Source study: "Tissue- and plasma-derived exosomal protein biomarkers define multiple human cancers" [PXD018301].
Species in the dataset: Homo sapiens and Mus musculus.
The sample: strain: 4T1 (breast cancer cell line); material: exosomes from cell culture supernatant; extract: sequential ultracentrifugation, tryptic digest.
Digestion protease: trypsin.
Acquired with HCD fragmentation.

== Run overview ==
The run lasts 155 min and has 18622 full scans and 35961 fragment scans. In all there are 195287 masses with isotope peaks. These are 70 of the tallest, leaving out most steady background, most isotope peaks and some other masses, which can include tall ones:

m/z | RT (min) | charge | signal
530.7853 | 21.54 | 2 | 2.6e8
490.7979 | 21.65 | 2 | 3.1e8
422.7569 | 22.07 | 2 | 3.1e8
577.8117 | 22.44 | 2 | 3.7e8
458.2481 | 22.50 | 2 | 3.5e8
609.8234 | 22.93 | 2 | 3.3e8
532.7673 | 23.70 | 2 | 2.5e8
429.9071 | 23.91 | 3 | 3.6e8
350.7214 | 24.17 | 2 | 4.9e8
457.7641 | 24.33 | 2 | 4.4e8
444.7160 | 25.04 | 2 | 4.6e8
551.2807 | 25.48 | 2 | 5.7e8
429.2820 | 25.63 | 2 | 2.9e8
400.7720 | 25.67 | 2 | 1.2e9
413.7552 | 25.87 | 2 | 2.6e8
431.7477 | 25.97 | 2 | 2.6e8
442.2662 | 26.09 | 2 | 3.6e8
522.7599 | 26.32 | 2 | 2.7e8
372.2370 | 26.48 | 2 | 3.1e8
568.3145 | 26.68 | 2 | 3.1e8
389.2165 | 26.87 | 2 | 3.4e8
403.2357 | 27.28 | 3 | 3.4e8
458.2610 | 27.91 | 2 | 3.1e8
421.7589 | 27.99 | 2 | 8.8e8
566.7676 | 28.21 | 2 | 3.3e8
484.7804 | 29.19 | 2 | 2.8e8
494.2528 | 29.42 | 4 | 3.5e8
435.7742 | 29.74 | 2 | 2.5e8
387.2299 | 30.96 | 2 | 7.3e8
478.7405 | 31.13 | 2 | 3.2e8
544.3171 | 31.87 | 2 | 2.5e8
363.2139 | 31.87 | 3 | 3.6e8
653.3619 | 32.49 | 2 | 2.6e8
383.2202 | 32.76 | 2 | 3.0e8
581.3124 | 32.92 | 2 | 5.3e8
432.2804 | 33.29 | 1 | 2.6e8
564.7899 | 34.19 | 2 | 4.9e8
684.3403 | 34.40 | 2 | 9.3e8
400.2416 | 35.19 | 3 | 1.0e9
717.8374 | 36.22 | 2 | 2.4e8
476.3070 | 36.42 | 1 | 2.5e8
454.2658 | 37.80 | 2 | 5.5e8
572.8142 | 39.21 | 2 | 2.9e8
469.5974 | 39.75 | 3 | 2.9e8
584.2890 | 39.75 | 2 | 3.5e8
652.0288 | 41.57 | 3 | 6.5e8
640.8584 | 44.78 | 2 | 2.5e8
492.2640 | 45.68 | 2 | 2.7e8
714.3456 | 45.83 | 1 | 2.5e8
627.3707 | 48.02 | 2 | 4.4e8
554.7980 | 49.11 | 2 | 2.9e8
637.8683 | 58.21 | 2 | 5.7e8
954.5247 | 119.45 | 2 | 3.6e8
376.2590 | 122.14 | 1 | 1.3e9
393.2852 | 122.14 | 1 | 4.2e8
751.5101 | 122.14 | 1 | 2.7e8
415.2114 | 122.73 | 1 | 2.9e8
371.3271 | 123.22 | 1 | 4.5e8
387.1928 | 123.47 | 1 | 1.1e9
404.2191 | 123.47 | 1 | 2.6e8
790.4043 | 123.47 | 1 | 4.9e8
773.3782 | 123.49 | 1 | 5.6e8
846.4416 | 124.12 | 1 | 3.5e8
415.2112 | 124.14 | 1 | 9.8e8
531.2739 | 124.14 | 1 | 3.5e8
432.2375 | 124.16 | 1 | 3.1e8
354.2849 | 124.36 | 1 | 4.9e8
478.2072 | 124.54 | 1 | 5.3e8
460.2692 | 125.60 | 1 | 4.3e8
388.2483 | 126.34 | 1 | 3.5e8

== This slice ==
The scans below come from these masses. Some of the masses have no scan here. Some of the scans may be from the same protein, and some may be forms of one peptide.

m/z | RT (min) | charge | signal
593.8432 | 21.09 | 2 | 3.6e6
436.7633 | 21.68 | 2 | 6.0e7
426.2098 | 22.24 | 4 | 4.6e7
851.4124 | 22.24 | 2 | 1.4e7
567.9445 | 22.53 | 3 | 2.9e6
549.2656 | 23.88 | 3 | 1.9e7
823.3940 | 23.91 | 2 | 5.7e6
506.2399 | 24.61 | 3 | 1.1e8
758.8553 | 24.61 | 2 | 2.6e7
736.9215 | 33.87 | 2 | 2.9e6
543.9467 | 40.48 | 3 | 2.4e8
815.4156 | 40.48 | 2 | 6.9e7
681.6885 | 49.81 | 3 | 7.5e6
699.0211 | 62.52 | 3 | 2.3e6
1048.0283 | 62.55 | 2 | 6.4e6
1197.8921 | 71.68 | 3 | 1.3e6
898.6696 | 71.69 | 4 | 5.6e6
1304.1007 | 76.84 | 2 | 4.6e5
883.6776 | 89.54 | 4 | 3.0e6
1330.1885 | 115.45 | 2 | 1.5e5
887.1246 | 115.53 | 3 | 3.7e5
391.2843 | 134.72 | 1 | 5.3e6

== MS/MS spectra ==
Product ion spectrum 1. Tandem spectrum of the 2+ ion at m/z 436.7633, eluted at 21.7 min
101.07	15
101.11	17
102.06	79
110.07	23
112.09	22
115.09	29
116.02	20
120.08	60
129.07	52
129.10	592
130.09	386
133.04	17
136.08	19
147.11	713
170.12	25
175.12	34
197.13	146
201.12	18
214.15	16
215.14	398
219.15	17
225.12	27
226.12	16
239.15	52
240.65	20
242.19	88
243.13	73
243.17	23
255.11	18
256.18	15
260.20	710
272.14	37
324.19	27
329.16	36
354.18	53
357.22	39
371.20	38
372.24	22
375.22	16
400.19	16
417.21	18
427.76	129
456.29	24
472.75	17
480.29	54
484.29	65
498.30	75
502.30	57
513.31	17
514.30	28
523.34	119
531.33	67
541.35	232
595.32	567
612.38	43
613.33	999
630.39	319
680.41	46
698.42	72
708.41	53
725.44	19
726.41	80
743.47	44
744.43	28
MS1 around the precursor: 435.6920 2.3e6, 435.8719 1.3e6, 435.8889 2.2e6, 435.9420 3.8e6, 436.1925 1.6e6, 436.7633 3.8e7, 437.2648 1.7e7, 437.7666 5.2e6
Matched peaks: y1 +K (147.11), y2 +I (260.20), y3 +D (375.22), y4 +R (531.33), y5 +V (630.39), y6 +I (743.47), y6++ (372.24), b2 +EI (243.13), b4 +VR (498.30), b5 +D (613.33), b6 +I (726.41), y1-H2O (129.10), y1-NH3 (130.09), y2-H2O (242.19), y2-NH3 (243.17), y4-H2O (513.31), y4-NH3 (514.30), y5-H2O (612.38), b2-H2O (225.12), b3-H2O (324.19), b4-H2O (480.29), b4-H2O++ (240.65), b5-H2O (595.32), b6-H2O (708.41), a1 (102.06), a2 (215.14), a6 (698.42), precursor-H2O++ (427.76), int(VR) (256.18), int(RD) (272.14), int(VRD) (371.20), int(IVRD) (484.29), immonium K (101.11), immonium R-NH3 (112.09)
Proposed peptides:
  EIVRDIK - 0.99
Protein: Actin, cytoplasmic 2 (Actg1, P63260) (or a close relative)

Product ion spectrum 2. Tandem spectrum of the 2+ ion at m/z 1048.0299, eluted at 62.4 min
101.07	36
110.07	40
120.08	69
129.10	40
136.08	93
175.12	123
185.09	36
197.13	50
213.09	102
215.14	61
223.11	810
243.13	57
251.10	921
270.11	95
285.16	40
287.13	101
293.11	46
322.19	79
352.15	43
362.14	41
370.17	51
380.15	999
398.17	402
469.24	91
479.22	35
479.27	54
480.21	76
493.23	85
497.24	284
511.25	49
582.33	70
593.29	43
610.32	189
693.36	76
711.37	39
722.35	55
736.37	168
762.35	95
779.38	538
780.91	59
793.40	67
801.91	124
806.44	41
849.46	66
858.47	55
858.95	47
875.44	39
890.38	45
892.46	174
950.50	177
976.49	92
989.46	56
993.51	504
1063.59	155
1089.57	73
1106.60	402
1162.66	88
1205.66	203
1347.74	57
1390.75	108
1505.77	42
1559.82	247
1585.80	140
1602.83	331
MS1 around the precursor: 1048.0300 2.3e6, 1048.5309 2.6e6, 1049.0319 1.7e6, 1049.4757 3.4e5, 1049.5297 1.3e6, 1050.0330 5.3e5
Matched peaks: y1 +R (175.12), y2 +F (322.19), y3 +R(+0.98) (479.27), y5 +NE (722.35), y6 +G (779.38), y7 +I (892.46), y8 +T (993.51), y9 +I (1106.60), y10 +V (1205.66), y12 +GQ (1390.75), y13 +D (1505.77), y14 +P (1602.83), y14++ (801.91), y15++ +L (858.47), b2 +SY (251.10), b3 +E (380.15), b4 +L (493.23), b8 (890.38), b9 +V (989.46), y6-NH3 (762.35), y7-NH3 (875.44), y8-NH3 (976.49), y9-NH3 (1089.57), y14-NH3 (1585.80), y14-NH3++ (793.40), y15-H2O++ (849.46), b3-H2O (362.14), a2 (223.11), a3 (352.15), int(PD-CO) (185.09), int(IT-H2O) (197.13), int(PD) (213.09), int(IT) (215.14), int(EL) (243.13), int(PDG) (270.11), int(GQV) (285.16), int(ER(+0.98)) (287.13), int(YE) (293.11), int(PDGQ) (398.17), int(PDGQV) (497.24), int(PDGQVI) (610.32), immonium Q (101.07), immonium F (120.08), immonium Y (136.08)
Proposed peptides:
  SYELPDGQVITIGNER(+0.98)FR - 0.90
Protein: Actin, cytoplasmic 2 (Actg1, P63260) (or a close relative)

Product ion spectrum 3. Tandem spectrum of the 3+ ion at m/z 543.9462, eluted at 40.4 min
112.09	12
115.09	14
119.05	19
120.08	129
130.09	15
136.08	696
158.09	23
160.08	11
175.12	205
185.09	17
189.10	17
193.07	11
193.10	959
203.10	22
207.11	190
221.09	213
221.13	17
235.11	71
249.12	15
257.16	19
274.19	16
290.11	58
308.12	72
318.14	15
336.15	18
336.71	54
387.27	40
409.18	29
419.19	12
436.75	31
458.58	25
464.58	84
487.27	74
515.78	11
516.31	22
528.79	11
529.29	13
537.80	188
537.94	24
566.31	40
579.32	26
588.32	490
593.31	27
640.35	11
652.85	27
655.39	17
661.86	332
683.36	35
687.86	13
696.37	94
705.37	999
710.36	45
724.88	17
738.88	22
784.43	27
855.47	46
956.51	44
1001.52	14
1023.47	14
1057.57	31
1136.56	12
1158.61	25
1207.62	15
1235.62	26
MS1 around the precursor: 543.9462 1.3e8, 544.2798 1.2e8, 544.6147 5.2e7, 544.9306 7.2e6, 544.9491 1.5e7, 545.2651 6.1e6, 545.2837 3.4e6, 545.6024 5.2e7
Matched peaks: y1 +R (175.12), y2 +V (274.19), y3 +I (387.27), y4 +E (516.31), y5++ +R (336.71), y7++ +AE (436.75), y8++ +T (487.27), y9++ +T (537.80), y10++ +T (588.32), y11++ +F (661.86), y12++ +S (705.37), b2 +GY (221.09), b3 +S (308.12), y1-NH3 (158.09), y2-NH3 (257.16), y5-NH3 (655.39), y6-NH3 (784.43), y7-NH3 (855.47), y8-NH3 (956.51), y9-NH3 (1057.57), y9-H2O++ (528.79), y10-NH3 (1158.61), y10-H2O++ (579.32), y11-H2O++ (652.85), y12-H2O++ (696.37), b3-H2O (290.11), a2 (193.10), precursor-H2O+++ (537.94), int(TT-H2O) (185.09), int(TT) (203.10), int(SF-CO) (207.11), int(FT-CO) (221.13), int(SF) (235.11), int(FT) (249.12), int(SFT-H2O) (318.14), int(SFT) (336.15), immonium R-NH3 (112.09), immonium F (120.08), immonium Y (136.08), y9-H2O++ iso1 (529.29)
Proposed peptides:
  GYSFTTTAEREIVR - 0.99
Protein: Actin, cytoplasmic 2 (Actg1, P63260) (or a close relative)

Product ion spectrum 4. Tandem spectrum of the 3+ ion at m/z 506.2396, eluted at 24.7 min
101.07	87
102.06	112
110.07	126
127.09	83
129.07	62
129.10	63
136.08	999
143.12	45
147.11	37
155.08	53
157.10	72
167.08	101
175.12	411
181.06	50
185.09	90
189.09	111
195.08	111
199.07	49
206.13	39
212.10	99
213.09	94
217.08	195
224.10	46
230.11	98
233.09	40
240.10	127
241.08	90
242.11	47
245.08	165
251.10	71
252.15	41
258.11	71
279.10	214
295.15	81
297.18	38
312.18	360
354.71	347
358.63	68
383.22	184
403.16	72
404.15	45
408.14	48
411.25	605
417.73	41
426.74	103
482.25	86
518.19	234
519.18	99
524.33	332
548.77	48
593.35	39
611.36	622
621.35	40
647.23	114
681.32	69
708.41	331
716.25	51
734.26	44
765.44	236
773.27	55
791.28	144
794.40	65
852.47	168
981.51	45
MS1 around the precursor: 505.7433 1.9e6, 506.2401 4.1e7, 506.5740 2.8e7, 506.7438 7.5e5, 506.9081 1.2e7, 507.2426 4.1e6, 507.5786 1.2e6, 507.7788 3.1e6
Matched peaks: y1 +R (175.12), y2 +H (312.18), y3 +V (411.25), y3++ (206.13), y4 +I (524.33), y5 +S (611.36), y6 +P (708.41), y6++ (354.71), y7 +G (765.44), y7++ (383.22), y8 +S (852.47), y8++ (426.74), y9 +E (981.51), y10++ +D (548.77), b2 +QE (258.11), y2-NH3 (295.15), y5-H2O (593.35), y5-H2O++ (297.18), y8-H2O++ (417.73), y9-H2O++ (482.25), b2-H2O (240.10), b2-NH3 (241.08), b3-H2O (403.16), b3-NH3 (404.15), b4-H2O (518.19), b5-H2O (647.23), b6-H2O (734.26), b7-H2O (791.28), a1 (101.07), a2 (230.11), int(GP-CO) (127.09), int(GP) (155.08), int(PS-CO) (157.10), int(PS-H2O) (167.08), int(PS) (185.09), int(ES-CO) (189.09), int(ES-H2O) (199.07), int(ES) (217.08), int(SGP-H2O) (224.10), int(SGP) (242.11), int(DE) (245.08), int(YD-CO) (251.10), int(YD) (279.10), int(EYD) (408.14), immonium E (102.06), immonium H (110.07), immonium Y (136.08)
Proposed peptides:
  QEYDESGPSIVHR - 0.99
Protein: Actin, cytoplasmic 2 (Actg1, P63260) (or a close relative)

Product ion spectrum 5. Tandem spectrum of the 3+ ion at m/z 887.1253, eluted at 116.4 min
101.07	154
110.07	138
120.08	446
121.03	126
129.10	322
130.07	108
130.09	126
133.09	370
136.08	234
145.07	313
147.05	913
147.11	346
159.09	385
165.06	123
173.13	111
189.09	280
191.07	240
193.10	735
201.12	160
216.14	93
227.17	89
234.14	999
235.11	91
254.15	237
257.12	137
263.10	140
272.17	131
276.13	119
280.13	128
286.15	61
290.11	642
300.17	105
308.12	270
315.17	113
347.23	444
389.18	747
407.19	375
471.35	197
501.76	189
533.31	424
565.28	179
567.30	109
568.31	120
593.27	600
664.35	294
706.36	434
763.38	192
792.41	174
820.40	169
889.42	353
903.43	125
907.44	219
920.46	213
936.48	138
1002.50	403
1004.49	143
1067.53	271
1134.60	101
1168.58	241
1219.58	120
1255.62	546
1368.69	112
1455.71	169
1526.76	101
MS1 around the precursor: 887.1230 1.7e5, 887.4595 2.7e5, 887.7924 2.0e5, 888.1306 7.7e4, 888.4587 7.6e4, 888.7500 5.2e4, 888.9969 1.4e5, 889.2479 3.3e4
Matched peaks: y1 +K (147.11), y2 +S (234.14), y3 +I (347.23), y4 +W (533.31), y5 +M (664.35), y6 +Q (792.41), y7 +Q (920.46), y8 +F (1067.53), y9 +T (1168.58), y10 +S (1255.62), y11 +L (1368.69), y12 +S (1455.71), y13 +A (1526.76), b2 +(+57.02)-YS (308.12), b3 +V (407.19), b4 +W (593.27), b5 +I (706.36), b6 +G (763.38), b7 +G (820.40), b8 +S (907.44), y1-H2O (129.10), y1-NH3 (130.09), y2-H2O (216.14), y7-NH3 (903.43), b2-H2O (290.11), b3-H2O (389.18), b8-H2O (889.42), b9-H2O (1002.50), a1 (193.10), a2 (280.13), a4 (565.28), int(SI-CO) (173.13), int(SI) (201.12), int(IL) (227.17), int(QQ) (257.12), int(WI-CO) (272.17), int(FQ) (276.13), int(VW) (286.15), int(WI) (300.17), int(IGGS) (315.17), immonium Q (101.07), immonium F (120.08), immonium Y (136.08), immonium W (159.09)
Proposed peptides:
  (+57.02)-YSVWIGGSILASLSTFQQMWISK - 0.75
Protein: Actin, cytoplasmic 2 (Actg1, P63260) (or a close relative), if the peptide is right

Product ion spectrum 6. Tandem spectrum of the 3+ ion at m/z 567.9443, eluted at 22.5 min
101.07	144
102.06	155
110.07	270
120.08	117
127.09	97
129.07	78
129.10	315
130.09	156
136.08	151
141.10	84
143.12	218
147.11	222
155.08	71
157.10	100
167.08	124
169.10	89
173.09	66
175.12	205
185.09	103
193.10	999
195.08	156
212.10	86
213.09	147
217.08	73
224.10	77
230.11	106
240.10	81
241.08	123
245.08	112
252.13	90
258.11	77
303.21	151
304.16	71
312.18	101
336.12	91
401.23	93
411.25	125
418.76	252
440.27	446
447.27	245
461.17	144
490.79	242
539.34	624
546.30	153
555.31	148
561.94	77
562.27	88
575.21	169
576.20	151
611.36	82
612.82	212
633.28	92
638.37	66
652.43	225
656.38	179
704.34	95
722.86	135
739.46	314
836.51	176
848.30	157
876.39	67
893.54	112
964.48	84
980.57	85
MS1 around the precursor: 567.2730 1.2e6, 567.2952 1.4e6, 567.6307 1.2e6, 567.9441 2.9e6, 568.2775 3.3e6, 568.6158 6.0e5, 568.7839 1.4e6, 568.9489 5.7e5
Matched peaks: y1 +K (147.11), y2 +R (303.21), y3 +H (440.27), y4 +V (539.34), y5 +I (652.43), y6 +S (739.46), y7 +P (836.51), y7++ (418.76), y8 +G (893.54), y8++ (447.27), y9 +S (980.57), y9++ (490.79), y10++ +E (555.31), y12++ +YD(+57.02) (722.86), b2 +QE (258.11), y1-H2O (129.10), y1-NH3 (130.09), y10-H2O++ (546.30), b2-H2O (240.10), b2-NH3 (241.08), b4-H2O (575.21), b4-NH3 (576.20), b7-H2O (848.30), a1 (101.07), a2 (230.11), precursor-H2O+++ (561.94), precursor-NH3+++ (562.27), int(GP-CO) (127.09), int(GP) (155.08), int(PS-CO) (157.10), int(PS-H2O) (167.08), int(PS) (185.09), int(ES) (217.08), int(YD(+57.02)) (336.12), immonium E (102.06), immonium H (110.07), immonium Y (136.08)
Proposed peptides:
  QEYD(+57.02)ESGPSIVHRK - 0.30
Protein: Actin, cytoplasmic 2 (Actg1, P63260) (or a close relative), if the peptide is right

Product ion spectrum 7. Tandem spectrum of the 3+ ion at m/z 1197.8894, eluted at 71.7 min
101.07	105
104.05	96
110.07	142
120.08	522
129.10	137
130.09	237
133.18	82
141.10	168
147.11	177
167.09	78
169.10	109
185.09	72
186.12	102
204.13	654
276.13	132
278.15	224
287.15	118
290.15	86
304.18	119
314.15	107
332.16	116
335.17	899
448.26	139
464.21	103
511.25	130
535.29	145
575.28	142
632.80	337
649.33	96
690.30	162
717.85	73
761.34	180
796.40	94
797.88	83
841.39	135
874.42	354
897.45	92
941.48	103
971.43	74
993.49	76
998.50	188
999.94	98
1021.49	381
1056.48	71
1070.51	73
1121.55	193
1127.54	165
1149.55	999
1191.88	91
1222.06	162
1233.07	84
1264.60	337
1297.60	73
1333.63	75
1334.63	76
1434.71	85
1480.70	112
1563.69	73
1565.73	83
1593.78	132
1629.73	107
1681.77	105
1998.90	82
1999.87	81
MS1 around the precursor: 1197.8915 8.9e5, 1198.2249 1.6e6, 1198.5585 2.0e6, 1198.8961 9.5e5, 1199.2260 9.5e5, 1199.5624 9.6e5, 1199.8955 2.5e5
Matched peaks: y1 +K (147.11), y2 +M(+57.02) (335.17), y3 +I (448.26), y4 +S (535.29), y5 +N (649.33), y6 +F (796.40), y7 +T (897.45), y8 +T (998.50), y9 +E (1127.54), y10 +H (1264.60), y10++ (632.80), y12 +GI (1434.71), y12++ (717.85), y13++ +C(+57.02) (797.88), y14 +S (1681.77), y14++ (841.39), y16++ +ME (971.43), y17++ +G (999.94), y18++ +L (1056.48), y21++ +PSF (1222.06), b2 +FR (304.18), b3 +C(+57.02) (464.21), b5 +PE (690.30), b6 +A (761.34), b7 +L (874.42), b8 +F (1021.49), b8++ (511.25), b9 +Q (1149.55), b9++ (575.28), b11 +PS (1333.63), b12 +F (1480.70), b13 +L (1593.78), b21++ (1233.07), b22++ +E (1297.60), y1-H2O (129.10), y1-NH3 (130.09), b2-NH3 (287.15), b27-H2O++ (1563.69), a8 (993.49), a9 (1121.55), precursor-H2O+++ (1191.88), int(PS) (185.09), int(FQ) (276.13), int(PSF-H2O) (314.15), int(PSF) (332.16), immonium Q (101.07), immonium M (104.05), immonium H (110.07), immonium F (120.08), b11 iso1 (1334.63)
Proposed peptides:
  FRC(+57.02)PEALFQPSFLGMESC(+57.02)GIHETTFNSIM(+57.02)K - 0.60
  FRC(+57.02)PEALFQPSFLGMESC(+57.02)GIHETTFNSIMK(+57.02) - 0.05
Protein: Actin, cytoplasmic 2 (Actg1, P63260) (or a close relative), if the peptide is right

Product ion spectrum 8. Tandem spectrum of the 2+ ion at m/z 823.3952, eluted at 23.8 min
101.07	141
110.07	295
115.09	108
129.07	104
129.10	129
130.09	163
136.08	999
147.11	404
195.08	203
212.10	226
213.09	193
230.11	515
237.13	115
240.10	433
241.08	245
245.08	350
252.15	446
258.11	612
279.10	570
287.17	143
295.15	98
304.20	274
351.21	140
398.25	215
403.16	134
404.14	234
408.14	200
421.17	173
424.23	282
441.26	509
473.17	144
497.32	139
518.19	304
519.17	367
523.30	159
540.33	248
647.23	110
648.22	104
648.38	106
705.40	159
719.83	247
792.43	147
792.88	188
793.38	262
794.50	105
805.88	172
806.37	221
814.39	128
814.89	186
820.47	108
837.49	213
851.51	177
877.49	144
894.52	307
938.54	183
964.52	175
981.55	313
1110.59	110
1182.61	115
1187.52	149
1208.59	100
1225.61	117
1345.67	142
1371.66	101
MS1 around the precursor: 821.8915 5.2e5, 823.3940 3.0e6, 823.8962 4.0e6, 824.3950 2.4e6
Compared with scan 4, this peptide measures about 129.08 Da heavier. Shared peaks include scan 4's b2. Moved by the same mass: that scan's y1 to 304.20 (y2 here), y2 to 441.26 (y3 here), y3 to 540.33 (y4 here), y6 to 837.49 (y7 here), y7 to 894.52 (y8 here).
Matched peaks: y1 +K (147.11), y2 +R(+0.98) (304.20), y3 +H (441.26), y4 +V (540.33), y7 +PSI (837.49), y8 +G (894.52), y9 +S (981.55), y10 +E (1110.59), y11 +D (1225.61), b2 +QE (258.11), b3 +Y (421.17), y1-H2O (129.10), y1-NH3 (130.09), y2-NH3 (287.17), y3-NH3 (424.23), y4-NH3 (523.30), y7-NH3 (820.47), y8-NH3 (877.49), y9-NH3 (964.52), y11-NH3 (1208.59), y12-NH3 (1371.66), b2-H2O (240.10), b2-NH3 (241.08), b3-H2O (403.16), b3-NH3 (404.14), b4-H2O (518.19), b4-NH3 (519.17), b5-H2O (647.23), b5-NH3 (648.22), b11-H2O (1187.52), a1 (101.07), a2 (230.11), precursor-H2O++ (814.39), precursor-NH3++ (814.89), int(VH) (237.13), int(DE) (245.08), int(YD) (279.10), int(HR(+0.98)) (295.15), int(EYD) (408.14), immonium H (110.07), immonium Y (136.08)
Proposed peptides:
  QEYDESGPSIVHR(+0.98)K - 0.90
Protein: Actin, cytoplasmic 2 (Actg1, P63260) (or a close relative)

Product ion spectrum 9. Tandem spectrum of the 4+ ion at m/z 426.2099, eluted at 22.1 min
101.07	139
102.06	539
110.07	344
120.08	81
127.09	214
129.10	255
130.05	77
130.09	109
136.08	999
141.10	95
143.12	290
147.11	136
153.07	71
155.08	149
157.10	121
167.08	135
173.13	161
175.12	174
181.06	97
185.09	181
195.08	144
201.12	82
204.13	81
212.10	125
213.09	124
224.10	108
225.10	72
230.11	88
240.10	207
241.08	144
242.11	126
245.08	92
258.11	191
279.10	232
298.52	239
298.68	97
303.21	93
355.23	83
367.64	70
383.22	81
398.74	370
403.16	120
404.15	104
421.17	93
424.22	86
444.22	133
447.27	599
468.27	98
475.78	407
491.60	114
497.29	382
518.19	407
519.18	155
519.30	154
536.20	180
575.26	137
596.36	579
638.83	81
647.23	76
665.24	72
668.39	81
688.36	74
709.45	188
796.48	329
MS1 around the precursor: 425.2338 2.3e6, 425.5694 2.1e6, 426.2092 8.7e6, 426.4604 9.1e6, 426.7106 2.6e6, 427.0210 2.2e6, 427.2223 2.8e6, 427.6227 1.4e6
Relative to scan 8, this peptide measures about 56.03 Da heavier. Recurring here: that scan's b2, b3 and y1. Moved by the same mass: scan 8's y3 to 497.29, y4 to 596.36.
Matched peaks: y1 +K (147.11), y2 +R (303.21), y3 +H(+57.02) (497.29), y4 +V (596.36), y4++ (298.68), y5 +I (709.45), y5++ (355.23), y6 +S (796.48), y6++ (398.74), y7++ +P (447.27), y7+++ (298.52), y8++ +G (475.78), y9++ +S (519.30), b2 +QE (258.11), b3 +Y (421.17), b4 +D (536.20), b5 +E (665.24), y1-H2O (129.10), y1-NH3 (130.09), b2-H2O (240.10), b2-NH3 (241.08), b3-H2O (403.16), b3-NH3 (404.15), b4-H2O (518.19), b5-H2O (647.23), a1 (101.07), a2 (230.11), int(GP-CO) (127.09), int(GP) (155.08), int(PS-CO) (157.10), int(PS-H2O) (167.08), int(SI-CO) (173.13), int(PS) (185.09), int(SI) (201.12), int(SGP-H2O) (224.10), int(SGP) (242.11), int(DE) (245.08), int(YD) (279.10), immonium E (102.06), immonium H (110.07), immonium Y (136.08)
Proposed peptides:
  QEYDESGPSIVH(+57.02)RK - 0.90
Protein: Actin, cytoplasmic 2 (Actg1, P63260) (or a close relative)

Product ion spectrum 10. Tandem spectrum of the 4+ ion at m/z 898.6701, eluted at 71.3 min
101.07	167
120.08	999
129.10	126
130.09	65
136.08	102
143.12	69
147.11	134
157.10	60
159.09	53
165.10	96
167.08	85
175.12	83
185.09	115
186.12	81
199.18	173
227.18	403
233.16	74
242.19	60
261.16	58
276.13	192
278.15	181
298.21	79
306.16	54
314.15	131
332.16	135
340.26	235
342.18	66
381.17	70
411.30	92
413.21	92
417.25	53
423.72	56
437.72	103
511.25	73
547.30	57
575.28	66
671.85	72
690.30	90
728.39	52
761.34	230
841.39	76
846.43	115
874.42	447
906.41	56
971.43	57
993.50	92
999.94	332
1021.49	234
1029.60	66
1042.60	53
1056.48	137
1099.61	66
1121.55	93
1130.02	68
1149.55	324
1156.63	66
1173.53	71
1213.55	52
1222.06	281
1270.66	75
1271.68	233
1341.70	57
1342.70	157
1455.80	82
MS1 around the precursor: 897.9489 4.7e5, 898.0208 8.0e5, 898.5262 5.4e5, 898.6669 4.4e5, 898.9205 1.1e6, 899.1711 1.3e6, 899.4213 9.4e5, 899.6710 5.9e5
Matched peaks: y1 +K (147.11), y2 +M (278.15), y14++ (841.39), y16++ +ME (971.43), y17++ +G (999.94), y18++ +L (1056.48), y19++ +F (1130.02), y20++ +S (1173.53), y21++ +P (1222.06), b5 (690.30), b6 +A (761.34), b6++ (381.17), b7 +L (874.42), b7++ (437.72), b8 +F (1021.49), b8++ (511.25), b9 +Q (1149.55), b9++ (575.28), y1-H2O (129.10), y1-NH3 (130.09), y21-NH3++ (1213.55), a7 (846.43), a8 (993.50), a9 (1121.55), int(PS-CO) (157.10), int(PS-H2O) (167.08), int(PS) (185.09), int(LF-CO) (233.16), int(LF) (261.16), int(FQ) (276.13), int(PSF-H2O) (314.15), int(PSF) (332.16), immonium Q (101.07), immonium F (120.08)
Proposed peptides:
  FRC(+57.02)PEALFQPSFLGMESC(+57.02)GIH(+57.02)ETTFNSIMK - 0.25
  FRC(+57.02)PEALFQPSFLGMESC(+57.02)GIHE(+57.02)TTFNSIMK - 0.10
Protein: Actin, cytoplasmic 2 (Actg1, P63260) (or a close relative), if the peptide is right

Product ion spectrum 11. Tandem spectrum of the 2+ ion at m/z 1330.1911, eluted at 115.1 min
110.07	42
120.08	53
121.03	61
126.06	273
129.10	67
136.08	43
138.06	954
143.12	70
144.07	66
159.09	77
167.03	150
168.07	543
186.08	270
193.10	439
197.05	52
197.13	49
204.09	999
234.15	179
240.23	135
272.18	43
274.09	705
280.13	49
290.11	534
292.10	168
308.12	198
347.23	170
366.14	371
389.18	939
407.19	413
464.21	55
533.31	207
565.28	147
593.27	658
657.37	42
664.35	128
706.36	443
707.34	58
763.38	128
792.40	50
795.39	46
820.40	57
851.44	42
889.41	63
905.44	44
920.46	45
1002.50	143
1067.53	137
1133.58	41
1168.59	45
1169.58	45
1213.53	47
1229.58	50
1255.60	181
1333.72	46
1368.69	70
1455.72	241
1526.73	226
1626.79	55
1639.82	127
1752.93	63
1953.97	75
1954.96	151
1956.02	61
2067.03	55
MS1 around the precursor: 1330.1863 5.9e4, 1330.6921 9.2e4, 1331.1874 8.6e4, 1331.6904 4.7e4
Matched peaks: y2 +SK (234.15), y3 +I (347.23), y4 +W (533.31), y5 +M (664.35), y6 +Q (792.40), y7 +Q (920.46), y8 +F (1067.53), y9 +T (1168.59), y10 +S (1255.60), y11 +L (1368.69), y12 +S (1455.72), y15 +ILA (1752.93), b2 +(+57.02)-YS (308.12), b3 +V (407.19), b4 +W (593.27), b5 +I (706.36), b6 +G (763.38), b7 +G (820.40), b10 +SIL (1133.58), y1-H2O (129.10), b2-H2O (290.11), b3-H2O (389.18), b8-H2O (889.41), b9-H2O (1002.50), a1 (193.10), a2 (280.13), a4 (565.28), int(STFQ) (464.21), immonium F (120.08), immonium Y (136.08), immonium W (159.09)
Proposed peptides:
  (+57.02)-YSVWIGGSILASLSTFQQMWISK - 0.75
Protein: Actin, cytoplasmic 2 (Actg1, P63260) (or a close relative), if the peptide is right

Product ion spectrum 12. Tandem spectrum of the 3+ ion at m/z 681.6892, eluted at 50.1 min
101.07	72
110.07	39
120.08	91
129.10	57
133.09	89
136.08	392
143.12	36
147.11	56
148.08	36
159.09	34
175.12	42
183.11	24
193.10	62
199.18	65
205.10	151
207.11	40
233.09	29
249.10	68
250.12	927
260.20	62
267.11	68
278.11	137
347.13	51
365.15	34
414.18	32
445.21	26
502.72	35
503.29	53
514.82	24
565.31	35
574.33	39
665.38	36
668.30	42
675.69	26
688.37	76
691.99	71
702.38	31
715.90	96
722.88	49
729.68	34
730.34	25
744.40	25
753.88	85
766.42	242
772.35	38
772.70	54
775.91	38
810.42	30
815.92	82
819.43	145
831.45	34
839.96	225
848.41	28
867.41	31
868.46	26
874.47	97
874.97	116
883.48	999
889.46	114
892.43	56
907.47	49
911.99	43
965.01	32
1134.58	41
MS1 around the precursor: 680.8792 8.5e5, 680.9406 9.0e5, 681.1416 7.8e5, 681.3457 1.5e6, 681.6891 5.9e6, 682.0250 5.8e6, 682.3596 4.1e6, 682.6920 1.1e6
Matched peaks: y1 +K (147.11), y2 +I (260.20), y8++ (514.82), y11++ +TAE (665.38), y12++ +T (715.90), y13++ +T (766.42), y14++ +F (839.96), y15++ +S (883.48), y16++ +Y (965.01), b2 +(+57.02)-GY (278.11), b3 +S (365.15), b15++ (892.43), y1-H2O (129.10), y14-NH3++ (831.45), y15-H2O++ (874.47), y15-NH3++ (874.97), b3-H2O (347.13), a2 (250.12), precursor-H2O+++ (675.69), immonium F (120.08), immonium Y (136.08)
Proposed peptides:
  (+57.02)-GYSFTTTAEREIVRDIK - 0.80
Protein: Actin, cytoplasmic 2 (Actg1, P63260) (or a close relative), if the peptide is right

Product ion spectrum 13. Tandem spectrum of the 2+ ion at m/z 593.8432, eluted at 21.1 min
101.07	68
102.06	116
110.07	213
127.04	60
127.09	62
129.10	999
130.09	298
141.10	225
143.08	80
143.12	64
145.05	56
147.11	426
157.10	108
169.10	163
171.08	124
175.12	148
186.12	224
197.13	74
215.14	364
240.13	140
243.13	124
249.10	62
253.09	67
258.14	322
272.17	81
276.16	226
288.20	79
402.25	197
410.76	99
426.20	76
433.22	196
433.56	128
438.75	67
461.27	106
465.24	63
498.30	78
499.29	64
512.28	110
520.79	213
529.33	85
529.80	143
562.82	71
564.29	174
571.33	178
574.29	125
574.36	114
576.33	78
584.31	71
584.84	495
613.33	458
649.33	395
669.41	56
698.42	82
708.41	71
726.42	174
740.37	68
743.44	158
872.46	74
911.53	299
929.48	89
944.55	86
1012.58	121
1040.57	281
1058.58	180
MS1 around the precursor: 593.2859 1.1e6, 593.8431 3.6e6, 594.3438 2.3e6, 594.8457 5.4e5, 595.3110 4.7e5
Relative to scan 1, this peptide measures about 314.16 Da heavier. Shared peaks include scan 1's b2, b4, b5, b6 and y1. Shifted by that mass, divided by the ion's charge: that scan's y2 to 574.36 (y4 here), y5 to 944.55 (y7 here), y6++ to 529.33 (y8++ here).
Matched peaks: y1 +K (147.11), y2 +E (276.16), y3 +K(+57.02) (461.27), y4 +I (574.36), y7 +VRD (944.55), y8++ +I (529.33), b2 +EI (243.13), b4 +VR (498.30), b5 +D (613.33), b6 +I (726.42), b7 +K(+57.02) (911.53), b8 +E (1040.57), b8++ (520.79), y1-H2O (129.10), y1-NH3 (130.09), y2-H2O (258.14), b6-H2O (708.41), b8-NH3++ (512.28), a1 (102.06), a2 (215.14), a6 (698.42), a8 (1012.58), precursor-H2O++ (584.84)
Proposed peptides:
  EIVRDIK(+57.02)EK - 0.90
Protein: Actin, cytoplasmic 2 (Actg1, P63260) (or a close relative)

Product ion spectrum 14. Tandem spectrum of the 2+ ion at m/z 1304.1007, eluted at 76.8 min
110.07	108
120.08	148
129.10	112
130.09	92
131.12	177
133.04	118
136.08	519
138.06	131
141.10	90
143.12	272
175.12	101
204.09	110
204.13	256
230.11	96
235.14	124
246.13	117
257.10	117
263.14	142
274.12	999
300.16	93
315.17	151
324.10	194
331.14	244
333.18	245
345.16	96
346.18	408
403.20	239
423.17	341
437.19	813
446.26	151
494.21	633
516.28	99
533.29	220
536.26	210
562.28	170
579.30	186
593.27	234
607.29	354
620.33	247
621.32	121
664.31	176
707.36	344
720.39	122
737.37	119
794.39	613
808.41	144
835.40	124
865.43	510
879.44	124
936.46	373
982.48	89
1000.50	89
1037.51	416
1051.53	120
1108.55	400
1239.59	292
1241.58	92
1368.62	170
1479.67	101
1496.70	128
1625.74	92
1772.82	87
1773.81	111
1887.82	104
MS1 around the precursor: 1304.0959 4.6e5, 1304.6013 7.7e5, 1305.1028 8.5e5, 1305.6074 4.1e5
Matched peaks: y2 +E(+57.02)K (333.18), y3 +L (446.26), y4 +S (533.29), y5 +S (620.33), y6 +S (707.36), y7 +S (794.39), y8 +A (865.43), y9 +A (936.46), y10 +T (1037.51), y11 +A (1108.55), y14 +QEM (1496.70), y15 +E (1625.74), y16 +F (1772.82), y17 +D (1887.82), b2 +LC(+57.02) (274.12), b3 +Y (437.19), b4 +V (536.26), b5 +A (607.29), b6 +L (720.39), b7 +D (835.40), b8 +F (982.48), b10 +EQ (1239.59), b11 +E (1368.62), y1-H2O (129.10), y1-NH3 (130.09), y2-H2O (315.17), y14-NH3 (1479.67), a2 (246.13), a5 (579.30), int(AAS) (230.11), int(YV-CO) (235.14), int(YV) (263.14), int(LE(+57.02)) (300.16), int(C(+57.02)Y) (324.10), int(C(+57.02)YV) (423.17), int(C(+57.02)YVA) (494.21), immonium F (120.08), immonium C(cam) (133.04), immonium Y (136.08)
Proposed peptides:
  LC(+57.02)YVALDFEQEMATAASSSSLE(+57.02)K - 0.60
  LC(+57.02)YVALDFEQEMATAASSSSLEK(+57.02) - 0.15
Protein: Actin, cytoplasmic 2 (Actg1, P63260) (or a close relative), if the peptide is right

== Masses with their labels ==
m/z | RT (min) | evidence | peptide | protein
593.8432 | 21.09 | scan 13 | EIVRDIK(+57.02)EK | Actg1 (or a close relative)
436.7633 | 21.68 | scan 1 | EIVRDIK | Actg1 (or a close relative)
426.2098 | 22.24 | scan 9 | QEYDESGPSIVH(+57.02)RK | Actg1 (or a close relative)
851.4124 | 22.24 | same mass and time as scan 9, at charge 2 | QEYDESGPSIVH(+57.02)RK | Actg1 (or a close relative)
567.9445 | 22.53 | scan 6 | QEYD(+57.02)ESGPSIVHRK (only a guess) | Actg1 (or a close relative), if the peptide is right
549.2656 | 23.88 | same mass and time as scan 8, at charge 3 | QEYDESGPSIVHR(+0.98)K | Actg1 (or a close relative)
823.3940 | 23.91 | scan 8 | QEYDESGPSIVHR(+0.98)K | Actg1 (or a close relative)
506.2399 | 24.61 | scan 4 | QEYDESGPSIVHR | Actg1 (or a close relative)
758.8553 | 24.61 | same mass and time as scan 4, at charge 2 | QEYDESGPSIVHR | Actg1 (or a close relative)
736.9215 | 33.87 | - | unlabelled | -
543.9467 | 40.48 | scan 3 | GYSFTTTAEREIVR | Actg1 (or a close relative)
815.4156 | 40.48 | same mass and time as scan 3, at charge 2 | GYSFTTTAEREIVR | Actg1 (or a close relative)
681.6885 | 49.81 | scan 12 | (+57.02)-GYSFTTTAEREIVRDIK (uncertain) | Actg1 (or a close relative), if the peptide is right
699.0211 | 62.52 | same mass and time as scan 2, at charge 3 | SYELPDGQVITIGNER(+0.98)FR | Actg1 (or a close relative)
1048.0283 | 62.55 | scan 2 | SYELPDGQVITIGNER(+0.98)FR | Actg1 (or a close relative)
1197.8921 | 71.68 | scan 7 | FRC(+57.02)PEALFQPSFLGMESC(+57.02)GIHETTFNSIM(+57.02)K (uncertain) | Actg1 (or a close relative), if the peptide is right
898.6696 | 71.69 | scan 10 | FRC(+57.02)PEALFQPSFLGMESC(+57.02)GIH(+57.02)ETTFNSIMK (only a guess) | Actg1 (or a close relative), if the peptide is right
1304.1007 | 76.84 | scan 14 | LC(+57.02)YVALDFEQEMATAASSSSLE(+57.02)K (uncertain) | Actg1 (or a close relative), if the peptide is right
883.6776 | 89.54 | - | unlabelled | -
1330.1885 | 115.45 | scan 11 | (+57.02)-YSVWIGGSILASLSTFQQMWISK (uncertain) | Actg1 (or a close relative), if the peptide is right
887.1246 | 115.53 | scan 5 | (+57.02)-YSVWIGGSILASLSTFQQMWISK (uncertain) | Actg1 (or a close relative), if the peptide is right
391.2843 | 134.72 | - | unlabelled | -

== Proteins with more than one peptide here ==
- Scans 1, 2, 3, 4, 8, 9 and 13: 6 peptides of Actin, cytoplasmic 2 (Actg1, P63260). These scans cover residues 197-215, 239-256 and 360-373 of its 375 residues. Each could also come from a close relative. Scans 5, 6, 7, 10, 11, 12 and 14 may belong here too.